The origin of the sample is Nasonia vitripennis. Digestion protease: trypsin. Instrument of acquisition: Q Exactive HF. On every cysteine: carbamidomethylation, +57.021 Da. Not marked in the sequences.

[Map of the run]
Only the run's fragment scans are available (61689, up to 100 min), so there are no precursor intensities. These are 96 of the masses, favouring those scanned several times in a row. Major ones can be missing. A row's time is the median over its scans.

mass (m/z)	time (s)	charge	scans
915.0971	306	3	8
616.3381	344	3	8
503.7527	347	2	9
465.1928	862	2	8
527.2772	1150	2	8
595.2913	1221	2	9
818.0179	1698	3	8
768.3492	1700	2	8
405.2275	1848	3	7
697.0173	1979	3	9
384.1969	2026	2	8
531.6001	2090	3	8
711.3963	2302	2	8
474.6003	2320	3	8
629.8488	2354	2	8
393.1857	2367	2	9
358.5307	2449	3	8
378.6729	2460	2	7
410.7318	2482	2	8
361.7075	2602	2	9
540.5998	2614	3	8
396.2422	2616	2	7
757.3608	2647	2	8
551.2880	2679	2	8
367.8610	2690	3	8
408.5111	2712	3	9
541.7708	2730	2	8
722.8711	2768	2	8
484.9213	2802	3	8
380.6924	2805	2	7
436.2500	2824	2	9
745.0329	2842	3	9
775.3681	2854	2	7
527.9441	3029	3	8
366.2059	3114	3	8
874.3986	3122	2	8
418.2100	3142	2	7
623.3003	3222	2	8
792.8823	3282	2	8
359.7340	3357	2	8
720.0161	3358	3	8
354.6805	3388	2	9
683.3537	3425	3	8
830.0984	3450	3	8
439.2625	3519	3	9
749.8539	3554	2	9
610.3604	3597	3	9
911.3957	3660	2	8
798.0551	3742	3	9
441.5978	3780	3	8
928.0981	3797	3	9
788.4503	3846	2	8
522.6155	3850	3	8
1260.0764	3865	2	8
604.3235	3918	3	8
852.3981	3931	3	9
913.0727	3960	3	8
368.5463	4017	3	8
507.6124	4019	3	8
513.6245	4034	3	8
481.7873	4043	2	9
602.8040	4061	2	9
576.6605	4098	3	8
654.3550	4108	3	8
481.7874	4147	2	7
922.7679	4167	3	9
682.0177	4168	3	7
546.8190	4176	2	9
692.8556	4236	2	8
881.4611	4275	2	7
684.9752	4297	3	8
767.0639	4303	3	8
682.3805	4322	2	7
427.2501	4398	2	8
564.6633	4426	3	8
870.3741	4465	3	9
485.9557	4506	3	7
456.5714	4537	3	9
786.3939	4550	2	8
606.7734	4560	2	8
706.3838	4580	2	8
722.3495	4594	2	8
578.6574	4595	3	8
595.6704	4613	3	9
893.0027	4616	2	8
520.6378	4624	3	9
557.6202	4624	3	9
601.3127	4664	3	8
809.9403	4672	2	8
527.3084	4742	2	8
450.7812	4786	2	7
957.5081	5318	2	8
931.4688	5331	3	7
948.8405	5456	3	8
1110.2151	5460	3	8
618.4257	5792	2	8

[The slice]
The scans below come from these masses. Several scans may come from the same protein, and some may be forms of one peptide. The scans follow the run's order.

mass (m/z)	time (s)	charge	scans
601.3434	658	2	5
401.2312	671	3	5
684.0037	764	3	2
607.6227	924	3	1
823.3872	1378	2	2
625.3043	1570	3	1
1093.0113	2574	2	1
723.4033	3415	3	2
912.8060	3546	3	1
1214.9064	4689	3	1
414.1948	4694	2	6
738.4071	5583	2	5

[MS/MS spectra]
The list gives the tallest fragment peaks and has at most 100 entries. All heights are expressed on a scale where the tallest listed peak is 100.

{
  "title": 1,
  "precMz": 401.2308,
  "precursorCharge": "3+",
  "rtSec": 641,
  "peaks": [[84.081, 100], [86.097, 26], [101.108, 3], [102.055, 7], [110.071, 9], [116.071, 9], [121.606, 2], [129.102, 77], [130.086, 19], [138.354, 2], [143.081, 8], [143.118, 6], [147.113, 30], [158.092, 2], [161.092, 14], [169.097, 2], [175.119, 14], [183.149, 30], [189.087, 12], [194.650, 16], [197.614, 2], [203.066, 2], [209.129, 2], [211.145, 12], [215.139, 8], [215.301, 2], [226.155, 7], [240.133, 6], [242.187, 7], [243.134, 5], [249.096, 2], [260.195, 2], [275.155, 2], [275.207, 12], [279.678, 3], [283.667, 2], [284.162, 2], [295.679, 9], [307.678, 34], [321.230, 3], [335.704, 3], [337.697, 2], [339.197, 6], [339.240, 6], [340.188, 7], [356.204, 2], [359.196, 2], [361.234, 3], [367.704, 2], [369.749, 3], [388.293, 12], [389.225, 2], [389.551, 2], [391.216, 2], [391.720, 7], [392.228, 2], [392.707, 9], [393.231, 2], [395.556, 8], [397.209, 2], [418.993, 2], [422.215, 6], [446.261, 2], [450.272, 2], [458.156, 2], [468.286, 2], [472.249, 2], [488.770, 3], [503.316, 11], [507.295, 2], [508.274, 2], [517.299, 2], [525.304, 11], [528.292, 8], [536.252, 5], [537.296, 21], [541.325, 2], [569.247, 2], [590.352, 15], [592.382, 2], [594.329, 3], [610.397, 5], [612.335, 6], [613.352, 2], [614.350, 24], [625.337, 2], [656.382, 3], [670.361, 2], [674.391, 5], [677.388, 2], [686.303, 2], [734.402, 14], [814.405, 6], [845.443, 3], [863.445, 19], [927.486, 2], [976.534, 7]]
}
Marked peaks:
m/z 147.113: y(1)
m/z 275.207: y(2)
m/z 388.293: y(3)
m/z 194.650: y(3)^2
m/z 537.296: y(9)^2
m/z 814.405: b(7)
m/z 927.486: b(8)
m/z 528.292: b(9)^2
m/z 129.102: y(1)-18
m/z 130.086: y(1)-17
m/z 240.133: b(2)-18
m/z 101.108: a(1)
m/z 359.196: a(3)
m/z 395.556: precursor-17^3
m/z 84.081: Imm-K-17
m/z 86.097: Imm-L/I
m/z 102.055: Imm-E
Matches:
#1 KEEAVQELKK (weak, 50%)

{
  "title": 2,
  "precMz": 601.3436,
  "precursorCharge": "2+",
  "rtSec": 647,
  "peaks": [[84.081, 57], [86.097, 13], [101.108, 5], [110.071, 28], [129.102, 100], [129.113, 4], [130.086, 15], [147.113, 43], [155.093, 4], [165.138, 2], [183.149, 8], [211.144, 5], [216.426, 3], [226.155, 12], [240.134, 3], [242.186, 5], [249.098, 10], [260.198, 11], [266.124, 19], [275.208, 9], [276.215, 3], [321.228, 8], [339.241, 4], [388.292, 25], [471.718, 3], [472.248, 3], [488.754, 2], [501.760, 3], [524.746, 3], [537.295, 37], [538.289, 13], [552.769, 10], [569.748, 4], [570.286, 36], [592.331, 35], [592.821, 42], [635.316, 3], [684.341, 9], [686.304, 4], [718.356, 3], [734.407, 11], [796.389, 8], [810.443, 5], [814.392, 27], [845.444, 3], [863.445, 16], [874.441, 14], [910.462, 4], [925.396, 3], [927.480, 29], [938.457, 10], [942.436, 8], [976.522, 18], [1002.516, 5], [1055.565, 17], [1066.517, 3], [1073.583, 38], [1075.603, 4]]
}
Marked peaks:
m/z 147.113: y(1)
m/z 275.208: y(2)
m/z 388.292: y(3)
m/z 1073.583: y(9)
m/z 537.295: y(9)^2
m/z 814.392: b(7)
m/z 927.480: b(8)
m/z 1055.565: b(9)
m/z 129.102: y(1)-18
m/z 130.086: y(1)-17
m/z 240.134: b(2)-18
m/z 796.389: b(7)-18
m/z 101.108: a(1)
m/z 592.331: precursor-18^2
m/z 242.186: int LK
m/z 84.081: Imm-K-17
m/z 86.097: Imm-L/I
Matches:
#1 KEEAVQELKK (strong, 90%)

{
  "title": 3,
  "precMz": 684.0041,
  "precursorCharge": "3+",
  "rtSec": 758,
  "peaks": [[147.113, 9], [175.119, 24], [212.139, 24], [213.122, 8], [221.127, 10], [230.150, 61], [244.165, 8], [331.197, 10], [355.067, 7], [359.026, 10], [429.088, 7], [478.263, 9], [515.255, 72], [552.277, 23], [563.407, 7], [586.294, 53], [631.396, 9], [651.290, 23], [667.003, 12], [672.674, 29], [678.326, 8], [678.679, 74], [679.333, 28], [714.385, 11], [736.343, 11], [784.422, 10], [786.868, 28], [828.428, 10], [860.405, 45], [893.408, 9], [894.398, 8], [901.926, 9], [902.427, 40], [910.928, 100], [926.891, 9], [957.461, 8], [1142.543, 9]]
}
Marked peaks:
m/z 175.119: y(1)
m/z 515.255: y(4)
m/z 586.294: y(5)
m/z 714.385: y(6)
m/z 828.428: y(7)
m/z 957.461: y(8)
m/z 1142.543: y(10)
m/z 679.333: y(12)^2
m/z 736.343: y(13)^2
m/z 786.868: y(14)^2
m/z 860.405: y(15)^2
m/z 910.928: y(16)^2
m/z 230.150: b(2)
m/z 331.197: b(3)
m/z 478.263: b(4)
m/z 901.926: y(16)-18^2
m/z 902.427: y(16)-17^2
m/z 212.139: b(2)-18
m/z 213.122: b(2)-17
m/z 678.326: precursor-17^3
Matches:
#1 TKTFTNSQANENKAPNER (very strong, 99%)

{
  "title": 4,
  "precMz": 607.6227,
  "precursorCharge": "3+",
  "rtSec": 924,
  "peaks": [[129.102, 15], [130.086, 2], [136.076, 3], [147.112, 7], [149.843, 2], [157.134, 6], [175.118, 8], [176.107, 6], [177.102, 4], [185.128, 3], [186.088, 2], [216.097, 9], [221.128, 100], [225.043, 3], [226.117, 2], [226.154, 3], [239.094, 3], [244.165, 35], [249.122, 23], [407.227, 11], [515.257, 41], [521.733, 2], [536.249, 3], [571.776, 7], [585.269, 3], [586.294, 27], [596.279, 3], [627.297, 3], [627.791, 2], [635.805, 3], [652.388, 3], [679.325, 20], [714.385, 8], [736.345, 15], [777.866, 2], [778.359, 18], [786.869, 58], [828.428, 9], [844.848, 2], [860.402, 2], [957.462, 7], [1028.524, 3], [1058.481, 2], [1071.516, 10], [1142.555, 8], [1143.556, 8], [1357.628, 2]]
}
Against scan 3, the neutral mass is about 229.14 Da lighter. Shared peaks include that scan's y(6), y(7), y(8), y(10), y(12)^2, y(13)^2, y(14)^2 and y(15)^2. Shifted by that mass: scan 3's b(4) to 249.122 (b(2) here).
Marked peaks:
m/z 175.118: y(1)
m/z 515.257: y(4)
m/z 586.294: y(5)
m/z 714.385: y(6)
m/z 828.428: y(7)
m/z 957.462: y(8)
m/z 1071.516: y(9)
m/z 1142.555: y(10)
m/z 571.776: y(10)^2
m/z 635.805: y(11)^2
m/z 1357.628: y(12)
m/z 679.325: y(12)^2
m/z 736.345: y(13)^2
m/z 786.869: y(14)^2
m/z 860.402: y(15)^2
m/z 249.122: b(2)
m/z 627.297: y(11)-17^2
m/z 777.866: y(14)-18^2
m/z 778.359: y(14)-17^2
m/z 221.128: a(2)
m/z 186.088: int AN
m/z 216.097: int TN
m/z 1143.556: y(10) M+1
Matches:
#1 TFTNSQANENKAPNER (very strong, 99%)

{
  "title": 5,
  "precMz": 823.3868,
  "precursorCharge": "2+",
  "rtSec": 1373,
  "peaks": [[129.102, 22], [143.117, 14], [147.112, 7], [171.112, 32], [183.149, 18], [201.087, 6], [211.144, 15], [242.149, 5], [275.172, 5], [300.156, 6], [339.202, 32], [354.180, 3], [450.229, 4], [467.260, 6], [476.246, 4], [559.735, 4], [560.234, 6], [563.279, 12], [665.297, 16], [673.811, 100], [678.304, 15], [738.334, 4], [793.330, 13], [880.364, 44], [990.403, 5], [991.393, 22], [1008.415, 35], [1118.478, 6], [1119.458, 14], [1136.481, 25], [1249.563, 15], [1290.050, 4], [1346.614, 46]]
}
Marked peaks:
m/z 147.112: y(1)
m/z 275.172: y(2)
m/z 476.246: y(4)
m/z 563.279: y(5)
m/z 678.304: y(6)
m/z 793.330: y(7)
m/z 880.364: y(8)
m/z 1008.415: y(9)
m/z 1136.481: y(10)
m/z 1249.563: y(11)
m/z 1346.614: y(12)
m/z 673.811: y(12)^2
m/z 738.334: y(13)^2
m/z 171.112: b(2)
m/z 300.156: b(3)
m/z 129.102: y(1)-18
m/z 990.403: y(9)-18
m/z 991.393: y(9)-17
m/z 1118.478: y(10)-18
m/z 1119.458: y(10)-17
m/z 559.735: y(10)-18^2
m/z 560.234: y(10)-17^2
m/z 665.297: y(12)-17^2
m/z 143.117: a(2)
m/z 183.149: int PL-28
m/z 201.087: int AE
m/z 211.144: int PL
m/z 242.149: int LQ
m/z 339.202: int PLQ
m/z 467.260: int PLQQ
Matches:
#1 VAEPLQQSDDSSNQK (very strong, 99%)

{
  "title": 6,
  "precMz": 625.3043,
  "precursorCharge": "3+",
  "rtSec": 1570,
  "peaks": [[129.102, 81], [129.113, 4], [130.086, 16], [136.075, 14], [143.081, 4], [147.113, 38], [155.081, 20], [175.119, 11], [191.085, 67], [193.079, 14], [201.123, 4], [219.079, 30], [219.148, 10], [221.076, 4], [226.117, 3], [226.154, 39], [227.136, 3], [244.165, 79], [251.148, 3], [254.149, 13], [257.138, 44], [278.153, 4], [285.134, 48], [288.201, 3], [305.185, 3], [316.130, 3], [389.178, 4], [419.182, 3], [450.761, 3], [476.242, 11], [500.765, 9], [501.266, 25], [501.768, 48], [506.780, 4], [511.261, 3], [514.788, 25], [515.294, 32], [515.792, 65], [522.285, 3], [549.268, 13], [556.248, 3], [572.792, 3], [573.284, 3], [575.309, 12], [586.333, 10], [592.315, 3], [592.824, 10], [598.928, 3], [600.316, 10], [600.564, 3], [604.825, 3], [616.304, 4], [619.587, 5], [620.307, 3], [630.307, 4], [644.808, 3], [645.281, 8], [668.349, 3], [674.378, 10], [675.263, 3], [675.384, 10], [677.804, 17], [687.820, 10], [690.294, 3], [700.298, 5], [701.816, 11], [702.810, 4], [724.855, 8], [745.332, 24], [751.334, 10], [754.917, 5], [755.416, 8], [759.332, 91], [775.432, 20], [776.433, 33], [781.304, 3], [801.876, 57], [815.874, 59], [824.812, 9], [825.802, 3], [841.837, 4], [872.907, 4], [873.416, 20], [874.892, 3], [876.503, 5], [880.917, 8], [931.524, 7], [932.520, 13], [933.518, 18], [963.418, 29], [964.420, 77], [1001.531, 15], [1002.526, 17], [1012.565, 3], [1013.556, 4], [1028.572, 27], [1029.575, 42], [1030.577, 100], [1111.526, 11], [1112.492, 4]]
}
Marked peaks:
m/z 147.113: y(1)
m/z 244.165: y(2)
m/z 586.333: y(9)^2
m/z 549.268: y(13)^3
m/z 880.917: y(14)^2
m/z 677.804: b(11)^2
m/z 759.332: b(12)^2
m/z 815.874: b(13)^2
m/z 129.102: y(1)-18
m/z 130.086: y(1)-17
m/z 226.154: y(2)-18
m/z 227.136: y(2)-17
m/z 556.248: b(9)-18^2
m/z 201.123: a(2)
m/z 129.113: Imm-R
m/z 136.075: Imm-Y
Matches:
#1 LDDDEDRRNPQYIPK (moderate, 70%)
Likely also present: M(+15.99)APGVTVVNSQK (2+, m/z 623.83): b(2) 219.079, b(3) 316.130, y(4) 476.242, y(6) 674.378, y(7) 775.432, y(9) 931.524, y(10) 1028.572

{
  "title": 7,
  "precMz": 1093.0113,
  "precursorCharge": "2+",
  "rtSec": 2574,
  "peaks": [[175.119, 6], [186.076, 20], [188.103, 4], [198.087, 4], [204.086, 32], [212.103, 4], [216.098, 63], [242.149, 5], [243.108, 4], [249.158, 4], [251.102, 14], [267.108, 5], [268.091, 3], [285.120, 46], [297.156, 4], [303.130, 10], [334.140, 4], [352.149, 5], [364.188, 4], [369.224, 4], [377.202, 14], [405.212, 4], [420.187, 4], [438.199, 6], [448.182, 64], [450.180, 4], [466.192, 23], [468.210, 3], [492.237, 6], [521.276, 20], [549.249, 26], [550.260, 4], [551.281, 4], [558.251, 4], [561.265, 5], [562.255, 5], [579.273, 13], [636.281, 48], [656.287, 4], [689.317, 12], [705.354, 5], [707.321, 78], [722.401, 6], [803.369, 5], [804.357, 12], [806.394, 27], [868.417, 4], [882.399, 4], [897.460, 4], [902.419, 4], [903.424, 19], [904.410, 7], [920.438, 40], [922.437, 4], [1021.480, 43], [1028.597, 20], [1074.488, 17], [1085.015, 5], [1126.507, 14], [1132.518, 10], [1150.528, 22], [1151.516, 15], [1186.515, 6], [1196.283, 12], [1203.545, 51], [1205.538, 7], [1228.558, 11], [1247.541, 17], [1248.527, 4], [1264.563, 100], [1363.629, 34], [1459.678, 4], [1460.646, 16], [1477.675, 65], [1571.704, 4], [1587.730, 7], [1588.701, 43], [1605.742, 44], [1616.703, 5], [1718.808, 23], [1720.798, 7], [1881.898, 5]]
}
Marked peaks:
m/z 377.202: y(3)
m/z 492.237: y(4)
m/z 549.249: y(5)
m/z 636.281: y(6)
m/z 707.321: y(7)
m/z 806.394: y(8)
m/z 1021.480: y(10)
m/z 1150.528: y(11)
m/z 1363.629: y(13)
m/z 1605.742: y(15)
m/z 803.369: y(15)^2
m/z 1718.808: y(16)
m/z 1881.898: y(17)
m/z 216.098: b(2)
m/z 303.130: b(3)
m/z 466.192: b(4)
m/z 579.273: b(5)
m/z 920.438: b(8)
m/z 1264.563: b(11)
m/z 1477.675: b(13)
m/z 1132.518: y(11)-18
m/z 1587.730: y(15)-18
m/z 1588.701: y(15)-17
m/z 198.087: b(2)-18
m/z 285.120: b(3)-18
m/z 448.182: b(4)-18
m/z 561.265: b(5)-18
m/z 562.255: b(5)-17
m/z 689.317: b(6)-18
m/z 804.357: b(7)-17
m/z 902.419: b(8)-18
m/z 903.424: b(8)-17
m/z 1247.541: b(11)-17
m/z 1459.678: b(13)-18
m/z 1460.646: b(13)-17
m/z 188.103: a(2)
m/z 438.199: a(4)
m/z 551.281: a(5)
m/z 242.149: int IQ
m/z 243.108: int QN
m/z 251.102: int SY
m/z 334.140: int TSY-18
m/z 352.149: int TSY
m/z 364.188: int SYI
m/z 405.212: int YIQ
Matches:
#1 NTSYIQNVNETNVASGDTEK via the M+1 peak (very strong, 99%)

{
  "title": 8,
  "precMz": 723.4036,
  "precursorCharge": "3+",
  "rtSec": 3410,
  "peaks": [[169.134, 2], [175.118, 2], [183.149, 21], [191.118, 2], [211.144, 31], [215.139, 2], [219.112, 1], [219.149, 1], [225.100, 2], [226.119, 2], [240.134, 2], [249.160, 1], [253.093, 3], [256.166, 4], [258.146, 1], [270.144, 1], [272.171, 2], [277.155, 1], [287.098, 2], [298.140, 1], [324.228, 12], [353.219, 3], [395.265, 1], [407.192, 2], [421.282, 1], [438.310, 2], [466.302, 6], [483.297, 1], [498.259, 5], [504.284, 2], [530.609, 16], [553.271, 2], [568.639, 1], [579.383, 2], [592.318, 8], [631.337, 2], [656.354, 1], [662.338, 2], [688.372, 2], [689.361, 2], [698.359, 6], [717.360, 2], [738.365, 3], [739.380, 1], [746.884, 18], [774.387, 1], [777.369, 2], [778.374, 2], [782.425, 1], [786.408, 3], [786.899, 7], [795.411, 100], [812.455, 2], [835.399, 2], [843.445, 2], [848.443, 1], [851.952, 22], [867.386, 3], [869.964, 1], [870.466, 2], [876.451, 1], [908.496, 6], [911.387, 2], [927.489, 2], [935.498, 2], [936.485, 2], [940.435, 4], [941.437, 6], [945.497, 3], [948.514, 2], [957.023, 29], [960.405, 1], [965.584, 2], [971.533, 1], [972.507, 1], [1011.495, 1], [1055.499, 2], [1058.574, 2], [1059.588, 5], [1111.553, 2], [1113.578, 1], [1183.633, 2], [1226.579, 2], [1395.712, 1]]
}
Marked peaks:
m/z 175.118: y(1)
m/z 272.171: y(2)
m/z 1183.633: y(10)
m/z 592.318: y(10)^2
m/z 1395.712: y(12)
m/z 698.359: y(12)^2
m/z 746.884: y(13)^2
m/z 795.411: y(14)^2
m/z 851.952: y(15)^2
m/z 908.496: y(16)^2
m/z 957.023: y(17)^2
m/z 256.166: b(3)
m/z 353.219: b(4)
m/z 466.302: b(5)
m/z 579.383: b(6)
m/z 738.365: y(13)-17^2
m/z 786.408: y(14)-18^2
m/z 786.899: y(14)-17^2
m/z 843.445: y(15)-17^2
m/z 948.514: y(17)-17^2
m/z 438.310: a(5)
m/z 183.149: int IP-28
m/z 211.144: int IP
m/z 324.228: int IPI
m/z 395.265: int AIPI
m/z 407.192: int PPPD
m/z 421.282: int PILP
Matches:
#1 AAIPILPPPDNIQNQSARPR (strong, 90%)

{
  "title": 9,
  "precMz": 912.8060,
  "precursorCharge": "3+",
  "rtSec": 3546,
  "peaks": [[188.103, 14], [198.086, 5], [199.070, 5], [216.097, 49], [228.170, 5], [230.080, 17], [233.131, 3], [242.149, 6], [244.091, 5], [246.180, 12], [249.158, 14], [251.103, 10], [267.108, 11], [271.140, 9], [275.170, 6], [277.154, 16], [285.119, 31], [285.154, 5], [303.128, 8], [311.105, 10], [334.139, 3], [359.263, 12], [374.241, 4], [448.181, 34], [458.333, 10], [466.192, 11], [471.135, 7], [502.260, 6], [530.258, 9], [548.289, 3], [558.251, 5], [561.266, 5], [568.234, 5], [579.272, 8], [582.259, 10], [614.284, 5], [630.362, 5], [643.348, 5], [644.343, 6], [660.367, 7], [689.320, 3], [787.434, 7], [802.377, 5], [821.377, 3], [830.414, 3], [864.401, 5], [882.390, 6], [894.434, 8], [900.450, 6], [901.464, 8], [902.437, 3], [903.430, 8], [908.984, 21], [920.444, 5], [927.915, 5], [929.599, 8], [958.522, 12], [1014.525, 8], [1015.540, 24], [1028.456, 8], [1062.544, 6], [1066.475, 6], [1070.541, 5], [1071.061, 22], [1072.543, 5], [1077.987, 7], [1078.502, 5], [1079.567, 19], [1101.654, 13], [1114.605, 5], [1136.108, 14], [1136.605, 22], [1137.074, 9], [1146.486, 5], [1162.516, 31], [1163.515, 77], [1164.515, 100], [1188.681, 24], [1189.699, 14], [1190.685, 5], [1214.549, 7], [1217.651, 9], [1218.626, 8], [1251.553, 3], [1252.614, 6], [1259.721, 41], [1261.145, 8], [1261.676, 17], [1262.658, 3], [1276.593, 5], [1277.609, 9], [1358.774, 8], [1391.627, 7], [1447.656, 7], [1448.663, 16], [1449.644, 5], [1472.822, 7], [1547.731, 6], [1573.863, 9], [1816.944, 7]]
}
Marked peaks:
m/z 246.180: y(2)
m/z 359.263: y(3)
m/z 458.333: y(4)
m/z 929.599: y(8)
m/z 1101.654: y(10)
m/z 1188.681: y(11)
m/z 1259.721: y(12)
m/z 630.362: y(12)^2
m/z 1358.774: y(13)
m/z 1472.822: y(14)
m/z 1573.863: y(15)
m/z 787.434: y(15)^2
m/z 1816.944: y(17)
m/z 908.984: y(17)^2
m/z 958.522: y(18)^2
m/z 1015.540: y(19)^2
m/z 1079.567: y(20)^2
m/z 1136.108: y(21)^2
m/z 1217.651: y(22)^2
m/z 1261.145: y(23)^2
m/z 216.097: b(2)
m/z 303.128: b(3)
m/z 466.192: b(4)
m/z 579.272: b(5)
m/z 821.377: b(7)
m/z 920.444: b(8)
m/z 1163.515: b(10)
m/z 228.170: y(2)-18
m/z 1071.061: y(20)-17^2
m/z 198.086: b(2)-18
m/z 199.070: b(2)-17
m/z 285.119: b(3)-18
m/z 448.181: b(4)-18
m/z 561.266: b(5)-18
m/z 689.320: b(6)-18
m/z 902.437: b(8)-18
m/z 903.430: b(8)-17
m/z 1146.486: b(10)-17
m/z 188.103: a(2)
m/z 242.149: int IQ
m/z 244.091: int NE
m/z 249.158: int YI-28
m/z 251.103: int SY
m/z 277.154: int YI
m/z 285.154: int NVA
m/z 1136.605: y(21)^2 M+1
m/z 1164.515: b(10) M+1
Matches:
#1 NTSYIQNVNETNVASGDTEKIVIVK (very strong, 99%)

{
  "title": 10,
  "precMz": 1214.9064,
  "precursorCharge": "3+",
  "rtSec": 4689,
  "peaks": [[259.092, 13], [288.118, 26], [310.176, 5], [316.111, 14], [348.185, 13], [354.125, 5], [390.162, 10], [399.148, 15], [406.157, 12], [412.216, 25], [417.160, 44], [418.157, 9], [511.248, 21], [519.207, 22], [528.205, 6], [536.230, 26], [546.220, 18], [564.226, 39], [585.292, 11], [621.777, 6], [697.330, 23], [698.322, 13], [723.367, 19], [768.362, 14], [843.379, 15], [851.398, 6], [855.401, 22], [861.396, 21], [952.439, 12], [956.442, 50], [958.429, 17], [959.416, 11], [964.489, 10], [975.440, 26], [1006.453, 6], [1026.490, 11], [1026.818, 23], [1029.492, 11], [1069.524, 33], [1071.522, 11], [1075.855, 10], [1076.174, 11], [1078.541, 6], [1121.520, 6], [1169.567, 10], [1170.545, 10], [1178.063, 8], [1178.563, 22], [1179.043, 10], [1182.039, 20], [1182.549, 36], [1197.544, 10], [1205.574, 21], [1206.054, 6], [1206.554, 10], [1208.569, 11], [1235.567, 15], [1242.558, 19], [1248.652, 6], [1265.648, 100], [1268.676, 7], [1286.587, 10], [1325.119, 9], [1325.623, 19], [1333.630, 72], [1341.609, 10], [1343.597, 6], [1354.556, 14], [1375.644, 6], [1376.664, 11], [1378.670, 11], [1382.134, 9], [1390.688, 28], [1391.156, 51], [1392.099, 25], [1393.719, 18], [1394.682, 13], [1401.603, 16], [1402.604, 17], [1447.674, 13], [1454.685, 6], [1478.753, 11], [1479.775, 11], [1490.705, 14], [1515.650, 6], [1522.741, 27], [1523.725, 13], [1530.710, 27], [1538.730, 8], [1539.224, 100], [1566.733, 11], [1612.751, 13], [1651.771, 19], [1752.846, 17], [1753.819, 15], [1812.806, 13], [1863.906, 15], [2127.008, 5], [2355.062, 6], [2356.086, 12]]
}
Marked peaks:
m/z 348.185: y(3)
m/z 511.248: y(4)
m/z 697.330: y(5)
m/z 768.362: y(6)
m/z 855.401: y(7)
m/z 956.442: y(8)
m/z 1069.524: y(9)
m/z 1265.648: y(11)
m/z 1393.719: y(12)
m/z 1522.741: y(13)
m/z 1651.771: y(14)
m/z 1752.846: y(15)
m/z 1178.063: y(21)^2
m/z 1235.567: y(22)^2
m/z 1333.630: y(24)^2
m/z 1490.705: y(27)^2
m/z 1539.224: y(28)^2
m/z 1612.751: y(29)^2
m/z 288.118: b(3)
m/z 417.160: b(4)
m/z 564.226: b(5)
m/z 861.396: b(8)
m/z 975.440: b(9)
m/z 1286.587: b(12)
m/z 1515.650: b(14)
m/z 1376.664: y(12)-17
m/z 1863.906: y(16)-17
m/z 1325.119: y(24)-17^2
m/z 1382.134: y(25)-17^2
m/z 1530.710: y(28)-17^2
m/z 399.148: b(4)-18
m/z 546.220: b(5)-18
m/z 843.379: b(8)-18
m/z 536.230: a(5)
m/z 1208.569: precursor-17^3
m/z 259.092: int EE
m/z 316.111: int GEE
m/z 406.157: int EEF
m/z 412.216: int PSLN
m/z 1178.563: y(21)^2 M+1
m/z 1325.623: y(24)-17^2 M+1
Matches:
#1 TGEEFPSLNPVDNDASSKTEEQPVITSAWYSNK via the M+2 peak (very strong, 99%)

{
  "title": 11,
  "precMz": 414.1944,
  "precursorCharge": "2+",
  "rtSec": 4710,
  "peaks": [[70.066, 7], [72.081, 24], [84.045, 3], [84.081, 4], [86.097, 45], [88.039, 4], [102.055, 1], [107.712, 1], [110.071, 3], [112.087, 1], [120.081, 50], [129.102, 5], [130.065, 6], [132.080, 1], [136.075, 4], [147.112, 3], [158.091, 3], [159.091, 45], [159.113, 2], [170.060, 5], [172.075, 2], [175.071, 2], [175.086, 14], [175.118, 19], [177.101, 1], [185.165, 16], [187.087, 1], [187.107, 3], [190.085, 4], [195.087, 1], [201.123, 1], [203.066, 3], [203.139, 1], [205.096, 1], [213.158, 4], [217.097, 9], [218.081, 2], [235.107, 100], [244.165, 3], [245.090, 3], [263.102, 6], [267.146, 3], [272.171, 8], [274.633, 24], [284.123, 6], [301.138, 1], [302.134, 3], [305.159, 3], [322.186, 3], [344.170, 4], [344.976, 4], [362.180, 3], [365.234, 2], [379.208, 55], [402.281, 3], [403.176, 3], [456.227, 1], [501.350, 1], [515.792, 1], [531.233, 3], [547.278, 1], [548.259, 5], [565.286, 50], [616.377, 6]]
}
Marked peaks: no assignments
Matches: no peptide assigned

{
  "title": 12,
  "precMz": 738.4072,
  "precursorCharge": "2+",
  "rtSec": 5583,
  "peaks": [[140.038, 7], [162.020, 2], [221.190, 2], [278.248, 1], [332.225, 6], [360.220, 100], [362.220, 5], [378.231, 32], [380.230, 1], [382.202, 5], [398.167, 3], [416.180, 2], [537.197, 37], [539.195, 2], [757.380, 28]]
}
Marked peaks: no assignments
Matches: unassigned

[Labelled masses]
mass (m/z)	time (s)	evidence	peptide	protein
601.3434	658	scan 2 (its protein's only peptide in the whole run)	KEEAVQELKK	Uncharacterized protein (A0A7M7QHP4) (rests on one peptide)
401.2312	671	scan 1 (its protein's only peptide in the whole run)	KEEAVQELKK (only a guess)	Uncharacterized protein (A0A7M7QHP4), if the peptide is right (rests on one peptide)
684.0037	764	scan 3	TKTFTNSQANENKAPNER	Protein CASC3 (A0A7M7IMP3)
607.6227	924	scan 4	TFTNSQANENKAPNER	Protein CASC3 (A0A7M7IMP3)
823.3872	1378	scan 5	VAEPLQQSDDSSNQK	Protein CASC3 (A0A7M7IMP3)
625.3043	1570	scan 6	LDDDEDRRNPQYIPK (uncertain)	Protein CASC3 (A0A7M7IMP3), if the peptide is right
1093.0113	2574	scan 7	NTSYIQNVNETNVASGDTEK via the M+1 peak	Protein CASC3 (A0A7M7IMP3)
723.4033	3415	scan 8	AAIPILPPPDNIQNQSARPR	Protein CASC3 (A0A7M7IMP3)
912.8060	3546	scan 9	NTSYIQNVNETNVASGDTEKIVIVK	Protein CASC3 (A0A7M7IMP3)
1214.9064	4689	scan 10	TGEEFPSLNPVDNDASSKTEEQPVITSAWYSNK via the M+2 peak	Protein CASC3 (A0A7M7IMP3)
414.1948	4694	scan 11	unknown	-
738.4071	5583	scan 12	unknown	-

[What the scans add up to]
- Scans 3, 4, 5, 7, 8, 9 and 10: 7 peptides of Protein CASC3 (A0A7M7IMP3). These scans cover residues 207-239, 263-280, 291-315, 635-654 and 757-771 of its 929 residues. Scan 6 may belong here too.